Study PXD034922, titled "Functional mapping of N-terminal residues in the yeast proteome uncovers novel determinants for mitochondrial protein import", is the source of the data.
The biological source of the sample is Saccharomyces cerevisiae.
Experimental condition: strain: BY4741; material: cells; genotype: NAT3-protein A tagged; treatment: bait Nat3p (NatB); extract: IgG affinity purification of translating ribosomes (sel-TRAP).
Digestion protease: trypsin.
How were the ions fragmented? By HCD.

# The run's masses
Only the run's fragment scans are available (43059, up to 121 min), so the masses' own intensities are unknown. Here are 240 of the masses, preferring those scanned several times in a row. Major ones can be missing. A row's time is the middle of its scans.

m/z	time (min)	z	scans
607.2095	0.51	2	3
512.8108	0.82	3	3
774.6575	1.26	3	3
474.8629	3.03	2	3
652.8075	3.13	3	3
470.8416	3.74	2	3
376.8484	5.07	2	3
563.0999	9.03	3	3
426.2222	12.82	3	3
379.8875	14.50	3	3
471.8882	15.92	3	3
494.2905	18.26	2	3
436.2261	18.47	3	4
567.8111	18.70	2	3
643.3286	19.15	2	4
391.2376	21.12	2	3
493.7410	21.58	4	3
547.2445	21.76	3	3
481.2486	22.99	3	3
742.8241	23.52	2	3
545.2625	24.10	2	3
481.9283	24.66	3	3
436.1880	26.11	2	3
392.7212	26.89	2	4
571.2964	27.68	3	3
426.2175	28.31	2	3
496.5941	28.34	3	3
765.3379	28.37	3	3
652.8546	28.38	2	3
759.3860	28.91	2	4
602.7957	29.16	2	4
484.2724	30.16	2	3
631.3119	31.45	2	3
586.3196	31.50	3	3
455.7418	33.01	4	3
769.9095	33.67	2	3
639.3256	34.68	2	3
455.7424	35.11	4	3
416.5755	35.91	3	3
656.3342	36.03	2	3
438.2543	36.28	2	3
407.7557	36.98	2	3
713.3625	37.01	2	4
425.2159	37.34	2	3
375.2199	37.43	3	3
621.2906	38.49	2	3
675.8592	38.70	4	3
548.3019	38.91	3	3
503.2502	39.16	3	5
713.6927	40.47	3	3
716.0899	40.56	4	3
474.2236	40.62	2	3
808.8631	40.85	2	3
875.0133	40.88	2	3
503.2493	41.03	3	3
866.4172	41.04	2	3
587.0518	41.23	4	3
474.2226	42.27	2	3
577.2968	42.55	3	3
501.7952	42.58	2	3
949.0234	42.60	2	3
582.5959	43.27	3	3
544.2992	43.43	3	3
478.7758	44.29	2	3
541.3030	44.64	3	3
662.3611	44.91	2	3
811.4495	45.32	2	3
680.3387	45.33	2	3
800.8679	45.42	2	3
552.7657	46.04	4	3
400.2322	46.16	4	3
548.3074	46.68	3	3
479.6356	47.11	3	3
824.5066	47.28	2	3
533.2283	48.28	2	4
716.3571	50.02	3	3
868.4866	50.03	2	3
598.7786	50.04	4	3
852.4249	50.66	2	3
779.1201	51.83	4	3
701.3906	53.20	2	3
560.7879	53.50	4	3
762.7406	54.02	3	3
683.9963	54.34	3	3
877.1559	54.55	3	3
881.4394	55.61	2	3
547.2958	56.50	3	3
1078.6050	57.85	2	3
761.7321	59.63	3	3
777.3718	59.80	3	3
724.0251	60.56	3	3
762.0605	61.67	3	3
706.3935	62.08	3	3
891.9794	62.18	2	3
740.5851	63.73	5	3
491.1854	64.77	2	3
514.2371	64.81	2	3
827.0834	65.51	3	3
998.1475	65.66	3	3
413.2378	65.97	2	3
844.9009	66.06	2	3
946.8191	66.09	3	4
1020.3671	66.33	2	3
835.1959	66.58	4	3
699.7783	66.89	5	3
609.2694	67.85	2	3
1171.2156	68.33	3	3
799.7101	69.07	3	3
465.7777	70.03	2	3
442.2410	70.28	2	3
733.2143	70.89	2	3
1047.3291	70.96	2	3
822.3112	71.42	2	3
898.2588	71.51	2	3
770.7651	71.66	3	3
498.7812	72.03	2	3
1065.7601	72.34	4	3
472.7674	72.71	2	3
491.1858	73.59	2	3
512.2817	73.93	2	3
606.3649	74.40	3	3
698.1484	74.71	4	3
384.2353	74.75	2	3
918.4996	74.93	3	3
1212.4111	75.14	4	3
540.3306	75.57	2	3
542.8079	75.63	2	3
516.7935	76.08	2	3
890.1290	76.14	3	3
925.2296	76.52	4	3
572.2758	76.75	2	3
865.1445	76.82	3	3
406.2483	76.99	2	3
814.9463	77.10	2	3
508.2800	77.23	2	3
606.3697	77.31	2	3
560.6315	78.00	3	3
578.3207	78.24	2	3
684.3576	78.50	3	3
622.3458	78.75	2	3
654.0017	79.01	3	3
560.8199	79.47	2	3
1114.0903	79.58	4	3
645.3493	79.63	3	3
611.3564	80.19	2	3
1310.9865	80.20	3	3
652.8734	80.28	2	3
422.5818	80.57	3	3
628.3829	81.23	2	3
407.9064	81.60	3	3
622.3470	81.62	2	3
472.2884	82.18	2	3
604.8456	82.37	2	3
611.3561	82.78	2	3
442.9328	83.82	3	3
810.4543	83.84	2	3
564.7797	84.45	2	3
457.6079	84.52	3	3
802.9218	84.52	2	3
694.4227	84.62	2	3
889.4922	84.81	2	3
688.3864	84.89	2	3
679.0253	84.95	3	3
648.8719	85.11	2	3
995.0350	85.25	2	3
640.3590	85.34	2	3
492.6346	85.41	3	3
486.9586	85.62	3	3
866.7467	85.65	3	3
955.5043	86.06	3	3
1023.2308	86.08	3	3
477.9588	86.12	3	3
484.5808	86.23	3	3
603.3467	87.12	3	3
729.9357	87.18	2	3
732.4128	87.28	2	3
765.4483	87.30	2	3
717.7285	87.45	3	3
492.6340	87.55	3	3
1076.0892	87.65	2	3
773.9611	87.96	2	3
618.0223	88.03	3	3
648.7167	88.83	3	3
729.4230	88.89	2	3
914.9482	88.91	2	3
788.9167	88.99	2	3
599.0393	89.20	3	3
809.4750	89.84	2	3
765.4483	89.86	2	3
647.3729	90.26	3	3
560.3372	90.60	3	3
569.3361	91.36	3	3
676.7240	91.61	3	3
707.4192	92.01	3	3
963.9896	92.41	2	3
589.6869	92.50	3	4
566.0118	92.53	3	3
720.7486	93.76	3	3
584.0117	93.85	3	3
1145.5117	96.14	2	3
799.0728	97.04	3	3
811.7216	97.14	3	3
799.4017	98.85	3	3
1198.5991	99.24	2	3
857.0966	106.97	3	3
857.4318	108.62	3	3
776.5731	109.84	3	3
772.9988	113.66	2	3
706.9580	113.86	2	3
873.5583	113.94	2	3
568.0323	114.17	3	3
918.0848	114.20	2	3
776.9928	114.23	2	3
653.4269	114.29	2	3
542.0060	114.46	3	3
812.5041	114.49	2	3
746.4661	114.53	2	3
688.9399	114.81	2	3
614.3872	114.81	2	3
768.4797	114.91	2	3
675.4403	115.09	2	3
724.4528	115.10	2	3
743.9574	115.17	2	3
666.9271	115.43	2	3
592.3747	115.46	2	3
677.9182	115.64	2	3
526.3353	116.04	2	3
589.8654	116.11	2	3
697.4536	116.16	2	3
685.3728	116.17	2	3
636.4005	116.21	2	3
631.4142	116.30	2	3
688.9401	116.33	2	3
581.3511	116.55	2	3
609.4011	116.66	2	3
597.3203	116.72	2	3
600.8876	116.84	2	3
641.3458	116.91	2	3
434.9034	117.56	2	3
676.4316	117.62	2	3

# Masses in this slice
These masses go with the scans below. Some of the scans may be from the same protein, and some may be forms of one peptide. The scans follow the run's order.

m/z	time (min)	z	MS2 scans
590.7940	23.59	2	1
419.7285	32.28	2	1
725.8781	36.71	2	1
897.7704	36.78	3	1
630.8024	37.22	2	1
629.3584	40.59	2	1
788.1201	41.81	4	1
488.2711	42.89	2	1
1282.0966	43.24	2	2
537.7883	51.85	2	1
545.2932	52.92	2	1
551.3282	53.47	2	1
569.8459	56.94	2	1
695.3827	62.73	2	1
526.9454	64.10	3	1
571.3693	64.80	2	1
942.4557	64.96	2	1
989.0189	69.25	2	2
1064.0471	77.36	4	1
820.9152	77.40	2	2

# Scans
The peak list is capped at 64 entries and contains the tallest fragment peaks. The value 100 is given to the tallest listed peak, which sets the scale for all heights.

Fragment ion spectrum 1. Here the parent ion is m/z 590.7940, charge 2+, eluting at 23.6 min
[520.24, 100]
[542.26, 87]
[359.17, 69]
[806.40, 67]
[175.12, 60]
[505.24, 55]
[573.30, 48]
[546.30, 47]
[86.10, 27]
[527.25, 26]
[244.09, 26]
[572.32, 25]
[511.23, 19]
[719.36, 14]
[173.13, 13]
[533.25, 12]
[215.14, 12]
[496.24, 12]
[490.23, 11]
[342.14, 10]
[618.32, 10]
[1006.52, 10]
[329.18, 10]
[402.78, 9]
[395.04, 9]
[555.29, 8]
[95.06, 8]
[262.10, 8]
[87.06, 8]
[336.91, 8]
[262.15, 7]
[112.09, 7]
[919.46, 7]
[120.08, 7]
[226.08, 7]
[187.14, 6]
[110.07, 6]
Proposed peptides:
  SSSISTSLNER 98%
From: HMG2-induced ER-remodeling protein 1 (HER1, Q12276)
Assignments:
| m/z | ion |
|---|---|
| 806.40 | y7 |
| 175.12 | y1 |
| 86.10 | immonium L/I |
| 244.09 | b3-18 |
| 719.36 | y6 |
| 618.32 | y5 |
| 1006.52 | y9 |
| 262.10 | b3 |
| 87.06 | immonium N |
| 112.09 | immonium R-17 |

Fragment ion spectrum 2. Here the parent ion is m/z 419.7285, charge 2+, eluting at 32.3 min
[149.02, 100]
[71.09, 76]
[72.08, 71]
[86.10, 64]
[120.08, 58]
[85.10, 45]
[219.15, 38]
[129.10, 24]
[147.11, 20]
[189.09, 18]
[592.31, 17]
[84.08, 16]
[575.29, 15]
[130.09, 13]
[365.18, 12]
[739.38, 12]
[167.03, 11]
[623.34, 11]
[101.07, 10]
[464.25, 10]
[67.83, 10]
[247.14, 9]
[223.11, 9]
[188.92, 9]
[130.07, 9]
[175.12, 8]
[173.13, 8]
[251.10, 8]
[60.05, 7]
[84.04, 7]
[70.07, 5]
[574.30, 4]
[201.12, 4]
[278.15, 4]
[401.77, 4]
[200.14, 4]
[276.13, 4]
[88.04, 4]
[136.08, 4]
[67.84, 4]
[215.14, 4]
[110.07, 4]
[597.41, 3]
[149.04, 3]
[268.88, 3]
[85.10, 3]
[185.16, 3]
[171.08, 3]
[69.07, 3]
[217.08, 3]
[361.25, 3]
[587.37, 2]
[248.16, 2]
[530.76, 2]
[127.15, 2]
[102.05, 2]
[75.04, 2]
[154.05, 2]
Proposed peptides:
  VFQVSMK 99%
From: Large ribosomal subunit protein uL23 (RPL25, P04456)
Assignments:
| m/z | ion |
|---|---|
| 72.08 | immonium V |
| 120.08 | immonium F |
| 219.15 | a2 |
| 129.10 | y1-18 |
| 147.11 | y1 |
| 592.31 | y5 |
| 84.08 | immonium K-17 |
| 575.29 | y5-17 |
| 130.09 | y1-17 |
| 365.18 | y3 |
| 739.38 | y6 |
| 101.07 | immonium Q |
| 464.25 | y4 |
| 247.14 | b2 |
| 60.05 | immonium S |
| 84.04 | immonium Q-17 |
| 574.30 | y5-18 |
| 278.15 | y2 |

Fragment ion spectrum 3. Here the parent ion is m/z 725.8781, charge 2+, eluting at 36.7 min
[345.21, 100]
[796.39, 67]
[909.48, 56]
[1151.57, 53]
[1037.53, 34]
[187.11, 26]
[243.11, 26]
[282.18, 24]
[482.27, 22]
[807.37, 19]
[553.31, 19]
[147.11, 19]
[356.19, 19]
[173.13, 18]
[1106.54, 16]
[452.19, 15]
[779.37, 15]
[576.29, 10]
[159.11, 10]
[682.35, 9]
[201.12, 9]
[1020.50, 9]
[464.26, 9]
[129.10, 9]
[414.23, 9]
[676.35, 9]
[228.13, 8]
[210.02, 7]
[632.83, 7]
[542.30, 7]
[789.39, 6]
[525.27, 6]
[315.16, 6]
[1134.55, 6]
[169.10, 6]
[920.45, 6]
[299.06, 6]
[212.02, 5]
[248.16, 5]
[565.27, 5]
Proposed peptides:
  VSINQINEAHPTK 90%
From: Large ribosomal subunit protein eL20A (RPL20A, P0CX23)
Assignments:
| m/z | ion |
|---|---|
| 345.21 | y3 |
| 796.39 | y7 |
| 909.48 | y8 |
| 1151.57 | y10 |
| 1037.53 | y9 |
| 187.11 | b2 |
| 243.11 | NQ internal |
| 282.18 | b3-18 |
| 482.27 | y4 |
| 553.31 | y5 |
| 147.11 | y1 |
| 356.19 | INQ internal |
| 173.13 | SI-28 internal |
| 1106.54 | b10 |
| 452.19 | NEAH internal |
| 779.37 | y7-17 |
| 576.29 | y10^2 |
| 159.11 | a2 |
| 682.35 | y6 |
| 201.12 | SI internal |
| 1020.50 | y9-17 |
| 464.26 | y4-18 |
| 129.10 | y1-18 |
| 414.23 | b4 |
| 676.35 | y12^2 |
| 228.13 | IN internal |
| 632.83 | y11^2 |
| 542.30 | b5 |
| 525.27 | b5-17 |
| 315.16 | SIN internal |
| 1134.55 | y10-17 |
| 169.10 | b2-18 |
| 248.16 | y2 |

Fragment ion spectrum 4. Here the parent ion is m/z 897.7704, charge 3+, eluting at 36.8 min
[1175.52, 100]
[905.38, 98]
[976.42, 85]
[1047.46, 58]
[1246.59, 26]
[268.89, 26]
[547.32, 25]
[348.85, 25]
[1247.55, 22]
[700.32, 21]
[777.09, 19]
Proposed peptides:
  KFATVPTGGASSAAAGAAGAAAGGDAAEEEK 60%
From: Large ribosomal subunit protein P2B (RPP2B, P02400), if the peptide is right
Assignments:
| m/z | ion |
|---|---|
| 1175.52 | y13 |
| 905.38 | y9 |
| 976.42 | y10 |
| 1047.46 | y11 |
| 547.32 | b5 |

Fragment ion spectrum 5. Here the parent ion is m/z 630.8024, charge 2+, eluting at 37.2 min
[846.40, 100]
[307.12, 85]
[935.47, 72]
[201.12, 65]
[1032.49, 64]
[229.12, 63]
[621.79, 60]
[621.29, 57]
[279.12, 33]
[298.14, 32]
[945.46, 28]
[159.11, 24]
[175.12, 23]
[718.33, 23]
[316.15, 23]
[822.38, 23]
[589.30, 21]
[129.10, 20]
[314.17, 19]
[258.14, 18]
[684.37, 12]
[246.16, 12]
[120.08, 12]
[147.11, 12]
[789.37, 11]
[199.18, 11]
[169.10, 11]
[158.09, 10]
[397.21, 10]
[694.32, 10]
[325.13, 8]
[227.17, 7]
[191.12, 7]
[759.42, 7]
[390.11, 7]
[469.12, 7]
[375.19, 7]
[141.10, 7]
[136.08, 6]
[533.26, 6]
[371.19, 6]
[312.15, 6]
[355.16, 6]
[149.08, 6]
Proposed peptides:
  VESVGAEVDEAR 90%
From: Large ribosomal subunit protein P2B (RPP2B, P02400)
Assignments:
| m/z | ion |
|---|---|
| 846.40 | y8 |
| 201.12 | a2 |
| 1032.49 | y10 |
| 229.12 | b2 |
| 621.79 | precursor-18^2 |
| 298.14 | b3-18 |
| 945.46 | y9 |
| 175.12 | y1 |
| 718.33 | y6 |
| 316.15 | b3 |
| 589.30 | y5 |
| 246.16 | y2 |
| 789.37 | y7 |
| 158.09 | y1-17 |
| 397.21 | b4-18 |
| 375.19 | y3 |

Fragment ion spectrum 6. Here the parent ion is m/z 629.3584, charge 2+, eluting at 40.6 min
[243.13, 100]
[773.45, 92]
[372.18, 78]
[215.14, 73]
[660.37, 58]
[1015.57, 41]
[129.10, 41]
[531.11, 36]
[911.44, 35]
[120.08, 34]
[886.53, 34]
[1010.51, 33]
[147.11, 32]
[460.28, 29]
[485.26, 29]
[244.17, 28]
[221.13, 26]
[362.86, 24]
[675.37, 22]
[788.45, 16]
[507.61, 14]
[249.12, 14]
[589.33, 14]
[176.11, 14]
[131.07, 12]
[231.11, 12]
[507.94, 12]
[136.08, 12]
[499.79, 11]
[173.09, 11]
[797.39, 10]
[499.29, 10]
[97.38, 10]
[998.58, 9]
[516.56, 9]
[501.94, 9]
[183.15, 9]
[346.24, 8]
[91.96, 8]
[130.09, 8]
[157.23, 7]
Proposed peptides:
  LEEIIAEGQKK 99%
From: Large ribosomal subunit protein P2B (RPP2B, P02400)
Assignments:
| m/z | ion |
|---|---|
| 243.13 | b2 |
| 773.45 | y7 |
| 372.18 | b3 |
| 215.14 | a2 |
| 660.37 | y6 |
| 1015.57 | y9 |
| 129.10 | y1-18 |
| 886.53 | y8 |
| 147.11 | y1 |
| 460.28 | y4 |
| 485.26 | b4 |
| 589.33 | y5 |
| 499.79 | y9-18^2 iso1 |
| 499.29 | y9-18^2 |
| 130.09 | y1-17 |

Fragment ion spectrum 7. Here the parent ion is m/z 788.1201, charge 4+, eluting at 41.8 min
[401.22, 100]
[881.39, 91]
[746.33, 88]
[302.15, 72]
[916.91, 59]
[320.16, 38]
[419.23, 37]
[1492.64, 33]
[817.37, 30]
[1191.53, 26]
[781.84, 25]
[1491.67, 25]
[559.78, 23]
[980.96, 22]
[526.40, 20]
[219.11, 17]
Proposed peptides:
  FATVPTGGASSAAAGAAGAAAGGDAAEEEKEEEAK 90%
From: Large ribosomal subunit protein P2B (RPP2B, P02400)
Assignments:
| m/z | ion |
|---|---|
| 401.22 | b4-18 |
| 881.39 | y18^2 |
| 746.33 | y14^2 |
| 302.15 | b3-18 |
| 916.91 | y19^2 |
| 320.16 | b3 |
| 419.23 | b4 |
| 817.37 | y16^2 |
| 1191.53 | y10 |
| 781.84 | y15^2 |
| 219.11 | b2 |

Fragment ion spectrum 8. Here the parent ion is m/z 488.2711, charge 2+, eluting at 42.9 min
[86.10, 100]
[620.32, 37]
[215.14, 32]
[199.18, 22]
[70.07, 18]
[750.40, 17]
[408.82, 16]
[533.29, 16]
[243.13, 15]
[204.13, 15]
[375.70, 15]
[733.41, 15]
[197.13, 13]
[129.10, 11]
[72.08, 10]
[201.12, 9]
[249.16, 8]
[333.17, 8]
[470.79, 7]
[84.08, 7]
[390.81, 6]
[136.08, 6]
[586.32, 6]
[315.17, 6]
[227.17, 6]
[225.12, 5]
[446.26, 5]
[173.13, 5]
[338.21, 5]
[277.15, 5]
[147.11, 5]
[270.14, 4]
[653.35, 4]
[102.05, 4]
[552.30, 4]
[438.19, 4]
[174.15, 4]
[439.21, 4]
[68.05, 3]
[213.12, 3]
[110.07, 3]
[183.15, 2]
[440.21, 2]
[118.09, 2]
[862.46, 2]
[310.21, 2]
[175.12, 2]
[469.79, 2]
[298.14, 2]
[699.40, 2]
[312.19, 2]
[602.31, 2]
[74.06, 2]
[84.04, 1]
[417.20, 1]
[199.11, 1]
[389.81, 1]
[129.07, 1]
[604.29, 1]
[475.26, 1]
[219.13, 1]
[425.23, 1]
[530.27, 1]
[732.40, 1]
Proposed peptides:
  ELLSSLEGK 99%
From: Large ribosomal subunit protein P2B (RPP2B, P02400)
Assignments:
| m/z | ion |
|---|---|
| 86.10 | immonium L/I |
| 620.32 | y6 |
| 215.14 | a2 |
| 199.18 | LL-28 internal |
| 533.29 | y5 |
| 243.13 | b2 |
| 204.13 | y2 |
| 733.41 | y7 |
| 129.10 | y1-18 |
| 201.12 | LS internal |
| 333.17 | y3 |
| 84.08 | immonium K-17 |
| 315.17 | y3-18 |
| 227.17 | LL internal |
| 225.12 | b2-18 |
| 446.26 | y4 |
| 173.13 | LS-28 internal |
| 338.21 | b3-18 |
| 147.11 | y1 |
| 102.05 | a1 |
| 602.31 | y6-18 |
| 84.04 | immonium E-18 |
| 417.20 | SSLE internal |
| 425.23 | b4-18 |

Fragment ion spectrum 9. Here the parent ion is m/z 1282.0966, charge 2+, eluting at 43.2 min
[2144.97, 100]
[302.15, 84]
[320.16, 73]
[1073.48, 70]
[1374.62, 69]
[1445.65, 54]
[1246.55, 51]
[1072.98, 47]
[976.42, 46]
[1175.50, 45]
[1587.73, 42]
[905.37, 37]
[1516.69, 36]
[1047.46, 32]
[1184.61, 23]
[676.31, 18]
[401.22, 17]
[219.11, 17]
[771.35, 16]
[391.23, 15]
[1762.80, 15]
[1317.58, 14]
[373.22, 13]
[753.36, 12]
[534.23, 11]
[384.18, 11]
Proposed peptides:
  FATVPTGGASSAAAGAAGAAAGGDAAEEEK 90%
From: Large ribosomal subunit protein P2B (RPP2B, P02400)
Assignments:
| m/z | ion |
|---|---|
| 2144.97 | y26 |
| 302.15 | b3-18 |
| 320.16 | b3 |
| 1073.48 | y26^2 iso1 |
| 1374.62 | y16 |
| 1445.65 | y17 |
| 1246.55 | y14 |
| 1072.98 | y26^2 |
| 976.42 | y10 |
| 1175.50 | y13 |
| 1587.73 | y19 |
| 905.37 | y9 |
| 1516.69 | y18 |
| 1047.46 | y11 |
| 676.31 | y6 |
| 401.22 | b4-18 |
| 219.11 | b2 |
| 1317.58 | y15 |
| 384.18 | PTGGA internal |

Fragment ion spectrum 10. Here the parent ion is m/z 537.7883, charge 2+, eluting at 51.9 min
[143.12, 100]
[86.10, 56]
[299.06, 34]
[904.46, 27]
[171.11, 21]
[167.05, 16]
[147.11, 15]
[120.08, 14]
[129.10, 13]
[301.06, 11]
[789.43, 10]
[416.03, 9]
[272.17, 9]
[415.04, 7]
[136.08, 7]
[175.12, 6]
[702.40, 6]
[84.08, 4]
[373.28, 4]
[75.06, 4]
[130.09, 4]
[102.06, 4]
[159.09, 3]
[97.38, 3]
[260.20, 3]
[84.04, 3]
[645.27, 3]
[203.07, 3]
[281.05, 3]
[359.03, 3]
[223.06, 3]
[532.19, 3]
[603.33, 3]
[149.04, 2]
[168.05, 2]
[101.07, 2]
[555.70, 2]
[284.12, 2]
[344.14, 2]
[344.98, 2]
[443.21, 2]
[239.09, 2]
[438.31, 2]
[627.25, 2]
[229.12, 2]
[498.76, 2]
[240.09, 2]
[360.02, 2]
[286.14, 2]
Proposed peptides:
  GIDSVDDLIK 99%
From: HMG2-induced ER-remodeling protein 1 (HER1, Q12276)
Assignments:
| m/z | ion |
|---|---|
| 143.12 | a2 |
| 86.10 | immonium L/I |
| 904.46 | y8 |
| 171.11 | b2 |
| 147.11 | y1 |
| 129.10 | y1-18 |
| 789.43 | y7 |
| 702.40 | y6 |
| 84.08 | immonium K-17 |
| 373.28 | y3 |
| 130.09 | y1-17 |
| 260.20 | y2 |
| 203.07 | DS internal |
| 603.33 | y5 |
| 344.14 | DDL internal |
| 443.21 | VDDL internal |
| 229.12 | ID internal |
| 286.14 | b3 |

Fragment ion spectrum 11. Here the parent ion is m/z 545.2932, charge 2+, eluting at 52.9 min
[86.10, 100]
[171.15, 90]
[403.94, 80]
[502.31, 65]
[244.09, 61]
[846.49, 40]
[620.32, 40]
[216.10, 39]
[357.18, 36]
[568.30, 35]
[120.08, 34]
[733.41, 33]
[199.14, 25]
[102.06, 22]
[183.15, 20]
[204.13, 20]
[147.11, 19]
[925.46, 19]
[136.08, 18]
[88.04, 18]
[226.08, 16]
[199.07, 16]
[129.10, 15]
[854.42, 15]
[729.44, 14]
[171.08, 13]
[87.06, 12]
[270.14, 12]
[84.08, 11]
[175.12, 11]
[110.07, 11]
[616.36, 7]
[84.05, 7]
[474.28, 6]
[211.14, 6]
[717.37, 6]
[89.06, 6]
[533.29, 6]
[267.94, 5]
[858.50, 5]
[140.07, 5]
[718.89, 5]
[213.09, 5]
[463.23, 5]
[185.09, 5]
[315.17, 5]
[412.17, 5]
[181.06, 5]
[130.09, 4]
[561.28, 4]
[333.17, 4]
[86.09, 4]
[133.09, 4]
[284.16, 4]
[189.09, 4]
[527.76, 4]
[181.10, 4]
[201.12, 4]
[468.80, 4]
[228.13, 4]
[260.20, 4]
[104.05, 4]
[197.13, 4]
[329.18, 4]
Compared with scan 8, this peptide measures about 114.04 Da heavier. Shared peaks include scan 8's y1, y2, y3, y5, y6 and y7. Moved by the same mass: that scan's b2 to 357.18 (b3 here).
Proposed peptides:
  NELLSSLEGK 99%
From: Large ribosomal subunit protein P2B (RPP2B, P02400)
Assignments:
| m/z | ion |
|---|---|
| 86.10 | immonium L/I |
| 244.09 | b2 |
| 846.49 | y8 |
| 620.32 | y6 |
| 216.10 | a2 |
| 357.18 | b3 |
| 733.41 | y7 |
| 102.06 | immonium E |
| 204.13 | y2 |
| 147.11 | y1 |
| 925.46 | b9-18 |
| 226.08 | b2-18 |
| 129.10 | y1-18 |
| 87.06 | a1 |
| 84.08 | immonium K-17 |
| 84.05 | immonium E-18 |
| 533.29 | y5 |
| 315.17 | y3-18 |
| 130.09 | y1-17 |
| 333.17 | y3 |
| 201.12 | LS internal |
| 329.18 | a3 |

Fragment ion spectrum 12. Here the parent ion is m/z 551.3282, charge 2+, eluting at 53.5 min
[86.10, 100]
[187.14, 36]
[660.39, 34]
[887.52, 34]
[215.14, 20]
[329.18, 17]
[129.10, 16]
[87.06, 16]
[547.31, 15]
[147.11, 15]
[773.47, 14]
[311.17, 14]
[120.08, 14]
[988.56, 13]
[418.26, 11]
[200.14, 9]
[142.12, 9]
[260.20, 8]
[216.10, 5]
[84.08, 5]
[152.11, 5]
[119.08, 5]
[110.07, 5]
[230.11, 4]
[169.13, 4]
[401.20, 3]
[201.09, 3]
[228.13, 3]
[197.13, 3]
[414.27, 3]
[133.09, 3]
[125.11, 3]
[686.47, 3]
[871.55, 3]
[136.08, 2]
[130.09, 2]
Proposed peptides:
  LTNILESALK 99%
From: Leucine--tRNA ligase, mitochondrial (NAM2, P11325)
Assignments:
| m/z | ion |
|---|---|
| 86.10 | immonium L/I |
| 187.14 | a2 |
| 660.39 | y6 |
| 887.52 | y8 |
| 215.14 | b2 |
| 329.18 | b3 |
| 129.10 | y1-18 |
| 87.06 | immonium N |
| 547.31 | y5 |
| 147.11 | y1 |
| 773.47 | y7 |
| 311.17 | b3-18 |
| 988.56 | y9 |
| 418.26 | y4 |
| 200.14 | NI-28 internal |
| 260.20 | y2 |
| 216.10 | TN internal |
| 84.08 | immonium K-17 |
| 228.13 | NI internal |
| 197.13 | b2-18 |
| 130.09 | y1-17 |

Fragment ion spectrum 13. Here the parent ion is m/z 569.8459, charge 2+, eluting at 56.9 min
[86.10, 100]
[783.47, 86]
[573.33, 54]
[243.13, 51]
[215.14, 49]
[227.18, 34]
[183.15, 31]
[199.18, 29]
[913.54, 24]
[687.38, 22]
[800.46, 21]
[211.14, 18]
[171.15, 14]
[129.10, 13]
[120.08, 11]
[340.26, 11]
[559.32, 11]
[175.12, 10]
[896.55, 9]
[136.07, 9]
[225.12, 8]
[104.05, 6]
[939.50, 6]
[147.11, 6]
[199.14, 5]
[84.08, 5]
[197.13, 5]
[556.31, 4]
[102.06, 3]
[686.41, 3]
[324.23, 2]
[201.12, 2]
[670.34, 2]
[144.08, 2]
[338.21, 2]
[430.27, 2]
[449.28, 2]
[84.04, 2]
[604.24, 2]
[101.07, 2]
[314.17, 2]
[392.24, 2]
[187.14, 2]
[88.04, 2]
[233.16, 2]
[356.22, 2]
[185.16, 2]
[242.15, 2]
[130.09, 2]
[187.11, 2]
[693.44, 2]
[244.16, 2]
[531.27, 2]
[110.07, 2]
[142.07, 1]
Proposed peptides:
  EILPIPSTLR 99%
From: HMG2-induced ER-remodeling protein 1 (HER1, Q12276) (or a close relative)
Assignments:
| m/z | ion |
|---|---|
| 86.10 | immonium L/I |
| 783.47 | y7 |
| 573.33 | y5 |
| 243.13 | b2 |
| 215.14 | a2 |
| 183.15 | LP-28 internal |
| 211.14 | LP internal |
| 175.12 | y1 |
| 896.55 | y8 |
| 225.12 | b2-18 |
| 556.31 | y5-17 |
| 102.06 | a1 |
| 686.41 | y6 |
| 324.23 | ILP internal |
| 338.21 | b3-18 |
| 84.04 | immonium E-18 |
| 392.24 | y7^2 |
| 356.22 | b3 |
Likely also present: ILLLQEAALR [z=2] - b2 227.18, b3 340.26, y4 430.27, y5 559.32, y6 687.38, y7 800.46, y8 913.54

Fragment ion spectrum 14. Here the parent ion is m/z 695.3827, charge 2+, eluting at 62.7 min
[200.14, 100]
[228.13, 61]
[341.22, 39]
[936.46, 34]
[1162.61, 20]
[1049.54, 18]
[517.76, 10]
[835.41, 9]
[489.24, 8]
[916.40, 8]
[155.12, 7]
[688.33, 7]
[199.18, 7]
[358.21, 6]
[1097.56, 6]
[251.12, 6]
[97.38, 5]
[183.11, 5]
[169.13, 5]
Proposed peptides:
  NILLTFAQMNPK 99%
From: HMG2-induced ER-remodeling protein 1 (HER1, Q12276)
Assignments:
| m/z | ion |
|---|---|
| 200.14 | a2 |
| 228.13 | b2 |
| 341.22 | b3 |
| 936.46 | y8 |
| 1162.61 | y10 |
| 1049.54 | y9 |
| 835.41 | y7 |
| 489.24 | y4 |
| 688.33 | y6 |
| 358.21 | y3 |

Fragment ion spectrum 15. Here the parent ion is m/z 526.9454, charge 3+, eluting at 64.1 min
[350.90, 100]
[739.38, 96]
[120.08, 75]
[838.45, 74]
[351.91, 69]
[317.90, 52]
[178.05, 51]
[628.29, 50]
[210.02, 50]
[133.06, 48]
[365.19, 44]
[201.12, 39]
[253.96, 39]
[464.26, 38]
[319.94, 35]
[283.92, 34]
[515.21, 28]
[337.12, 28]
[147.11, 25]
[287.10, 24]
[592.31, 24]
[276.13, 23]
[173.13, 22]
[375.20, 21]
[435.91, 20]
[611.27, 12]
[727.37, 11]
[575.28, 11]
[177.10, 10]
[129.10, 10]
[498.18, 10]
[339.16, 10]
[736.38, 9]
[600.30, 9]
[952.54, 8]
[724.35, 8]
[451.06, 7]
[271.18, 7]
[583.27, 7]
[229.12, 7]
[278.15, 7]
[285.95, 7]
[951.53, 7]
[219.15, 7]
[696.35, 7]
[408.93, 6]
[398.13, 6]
Compared with scan 2, the neutral mass is about 740.37 Da heavier. Recurring here: that scan's y1, y2, y3, y4, y5 and y6.
Proposed peptides:
  VEDGNILVFQVSMK 99%
From: Large ribosomal subunit protein uL23 (RPL25, P04456)
Assignments:
| m/z | ion |
|---|---|
| 739.38 | y6 |
| 120.08 | immonium F |
| 838.45 | y7 |
| 628.29 | b6 |
| 365.19 | y3 |
| 201.12 | a2 |
| 464.26 | y4 |
| 515.21 | b5 |
| 147.11 | y1 |
| 287.10 | DGN internal |
| 592.31 | y5 |
| 276.13 | FQ internal |
| 375.20 | VFQ internal |
| 611.27 | b6-17 |
| 575.28 | y5-17 |
| 129.10 | y1-18 |
| 498.18 | b5-17 |
| 952.54 | y8 iso1 |
| 724.35 | b7-17 |
| 229.12 | b2 |
| 278.15 | y2 |
| 951.53 | y8 |

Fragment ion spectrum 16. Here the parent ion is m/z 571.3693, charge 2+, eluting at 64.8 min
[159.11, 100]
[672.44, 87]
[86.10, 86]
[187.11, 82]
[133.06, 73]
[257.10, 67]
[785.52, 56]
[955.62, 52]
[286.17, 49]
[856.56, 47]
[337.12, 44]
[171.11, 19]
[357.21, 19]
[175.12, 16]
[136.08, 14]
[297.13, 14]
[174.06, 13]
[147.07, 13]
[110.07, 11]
Proposed peptides:
  SVVALTGLLIR 99%
From: Nucleoporin NDC1 (NDC1, P32500)
Assignments:
| m/z | ion |
|---|---|
| 159.11 | a2 |
| 672.44 | y6 |
| 86.10 | immonium L/I |
| 187.11 | b2 |
| 785.52 | y7 |
| 955.62 | y9 |
| 286.17 | b3 |
| 856.56 | y8 |
| 171.11 | VA internal |
| 357.21 | b4 |
| 175.12 | y1 |

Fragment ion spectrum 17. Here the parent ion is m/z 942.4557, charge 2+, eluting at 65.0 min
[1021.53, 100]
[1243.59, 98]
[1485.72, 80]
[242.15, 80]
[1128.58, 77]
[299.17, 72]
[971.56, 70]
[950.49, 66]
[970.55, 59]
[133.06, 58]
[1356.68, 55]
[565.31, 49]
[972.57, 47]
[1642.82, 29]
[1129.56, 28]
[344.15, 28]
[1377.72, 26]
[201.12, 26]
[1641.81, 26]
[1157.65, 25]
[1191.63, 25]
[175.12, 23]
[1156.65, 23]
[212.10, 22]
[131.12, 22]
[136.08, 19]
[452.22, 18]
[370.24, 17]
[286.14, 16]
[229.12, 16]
Proposed peptides:
  DIDYADGIAPTELYATR 90%
From: ATP-dependent DNA helicase RRM3 (RRM3, P38766)
Assignments:
| m/z | ion |
|---|---|
| 1021.53 | y9 |
| 242.15 | GIA internal |
| 950.49 | y8 |
| 344.15 | b3 |
| 1377.72 | y13 |
| 201.12 | a2 |
| 1191.63 | y11 |
| 175.12 | y1 |
| 136.08 | immonium Y |
| 286.14 | DGI internal |
| 229.12 | b2 |

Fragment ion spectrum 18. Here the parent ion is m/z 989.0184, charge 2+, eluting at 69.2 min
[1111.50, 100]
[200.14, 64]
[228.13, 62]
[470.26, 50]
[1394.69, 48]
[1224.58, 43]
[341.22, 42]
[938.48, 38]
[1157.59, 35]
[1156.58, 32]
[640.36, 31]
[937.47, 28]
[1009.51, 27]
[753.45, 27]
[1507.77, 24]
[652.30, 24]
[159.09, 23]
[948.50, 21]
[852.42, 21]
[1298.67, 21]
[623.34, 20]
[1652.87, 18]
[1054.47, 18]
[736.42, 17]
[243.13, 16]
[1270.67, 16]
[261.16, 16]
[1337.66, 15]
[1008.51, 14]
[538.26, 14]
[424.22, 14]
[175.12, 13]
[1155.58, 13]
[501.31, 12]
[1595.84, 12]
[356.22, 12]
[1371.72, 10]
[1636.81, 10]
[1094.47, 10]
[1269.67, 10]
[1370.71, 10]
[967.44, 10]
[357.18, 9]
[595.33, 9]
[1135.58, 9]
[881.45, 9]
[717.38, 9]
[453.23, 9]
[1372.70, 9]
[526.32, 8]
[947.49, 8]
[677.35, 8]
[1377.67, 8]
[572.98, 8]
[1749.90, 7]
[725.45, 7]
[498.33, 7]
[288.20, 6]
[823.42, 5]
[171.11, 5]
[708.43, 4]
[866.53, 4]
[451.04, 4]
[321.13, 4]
Proposed peptides: not identified

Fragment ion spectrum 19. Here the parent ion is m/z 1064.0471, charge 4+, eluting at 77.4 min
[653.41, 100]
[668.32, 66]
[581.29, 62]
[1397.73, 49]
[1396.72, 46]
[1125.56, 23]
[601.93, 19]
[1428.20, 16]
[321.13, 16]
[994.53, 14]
Proposed peptides:
  RGNVLIPEDMISAPPLISLGITNSSDQSSFQSNISPSYSK at M+3 50%
From: HMG2-induced ER-remodeling protein 1 (HER1, Q12276), if the peptide is right
Assignments:
| m/z | ion |
|---|---|
| 653.41 | b6 |
| 668.32 | y6 |
| 581.29 | y5 |
| 1397.73 | b13 iso1 |
| 1396.72 | b13 |
| 1125.56 | b10 |
| 994.53 | b9 |

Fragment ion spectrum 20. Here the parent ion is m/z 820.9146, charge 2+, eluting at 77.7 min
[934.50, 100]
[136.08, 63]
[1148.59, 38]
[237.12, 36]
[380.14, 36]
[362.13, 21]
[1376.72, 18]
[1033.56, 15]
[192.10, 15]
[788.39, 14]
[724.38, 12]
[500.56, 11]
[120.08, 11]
Proposed peptides:
  YTDIDVPLDWLYK 90%
From: HMG2-induced ER-remodeling protein 1 (HER1, Q12276)
Assignments:
| m/z | ion |
|---|---|
| 934.50 | y7 |
| 136.08 | immonium Y |
| 1148.59 | y9 |
| 237.12 | a2 |
| 380.14 | b3 |
| 362.13 | b3-18 |
| 1376.72 | y11 |
| 1033.56 | y8 |
| 788.39 | PLDWLY internal |

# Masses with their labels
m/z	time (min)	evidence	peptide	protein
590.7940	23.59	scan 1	SSSISTSLNER	HER1
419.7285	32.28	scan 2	VFQVSMK	RPL25
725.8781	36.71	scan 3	VSINQINEAHPTK	RPL20A
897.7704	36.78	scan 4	KFATVPTGGASSAAAGAAGAAAGGDAAEEEK (uncertain)	RPP2B, if the peptide is right
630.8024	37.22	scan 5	VESVGAEVDEAR	RPP2B
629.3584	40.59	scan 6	LEEIIAEGQKK	RPP2B
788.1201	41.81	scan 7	FATVPTGGASSAAAGAAGAAAGGDAAEEEKEEEAK	RPP2B
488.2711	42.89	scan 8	ELLSSLEGK	RPP2B
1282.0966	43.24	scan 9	FATVPTGGASSAAAGAAGAAAGGDAAEEEK	RPP2B
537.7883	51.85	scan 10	GIDSVDDLIK	HER1
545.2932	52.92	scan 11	NELLSSLEGK	RPP2B
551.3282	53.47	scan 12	LTNILESALK	NAM2
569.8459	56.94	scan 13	EILPIPSTLR	HER1 (or a close relative)
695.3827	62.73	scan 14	NILLTFAQMNPK	HER1
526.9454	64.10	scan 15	VEDGNILVFQVSMK	RPL25
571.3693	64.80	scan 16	SVVALTGLLIR	NDC1
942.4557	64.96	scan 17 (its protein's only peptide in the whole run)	DIDYADGIAPTELYATR	RRM3 (rests on one peptide)
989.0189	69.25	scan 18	unknown	-
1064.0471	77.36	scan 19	RGNVLIPEDMISAPPLISLGITNSSDQSSFQSNISPSYSK at M+3 (uncertain)	HER1, if the peptide is right
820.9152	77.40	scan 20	YTDIDVPLDWLYK	HER1

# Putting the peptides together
- Scans 1, 10, 13, 14 and 20: 5 peptides of HMG2-induced ER-remodeling protein 1 (HER1, Q12276). These scans cover residues 7-19, 155-165, 489-498, 650-661 and 1172-1181 of its 1246 residues. 1 of the peptides could also come from a close relative. Scan 19 may belong here too.
- Scans 2 and 15: 2 peptides of Large ribosomal subunit protein uL23 (RPL25, P04456). These scans cover residues 76-89 of its 142 residues.
- Scans 5, 6, 7, 8, 9 and 11: 6 peptides of Large ribosomal subunit protein P2B (RPP2B, P02400). These scans cover residues 27-38, 40-49 and 52-97 of its 110 residues. Scan 4 may belong here too.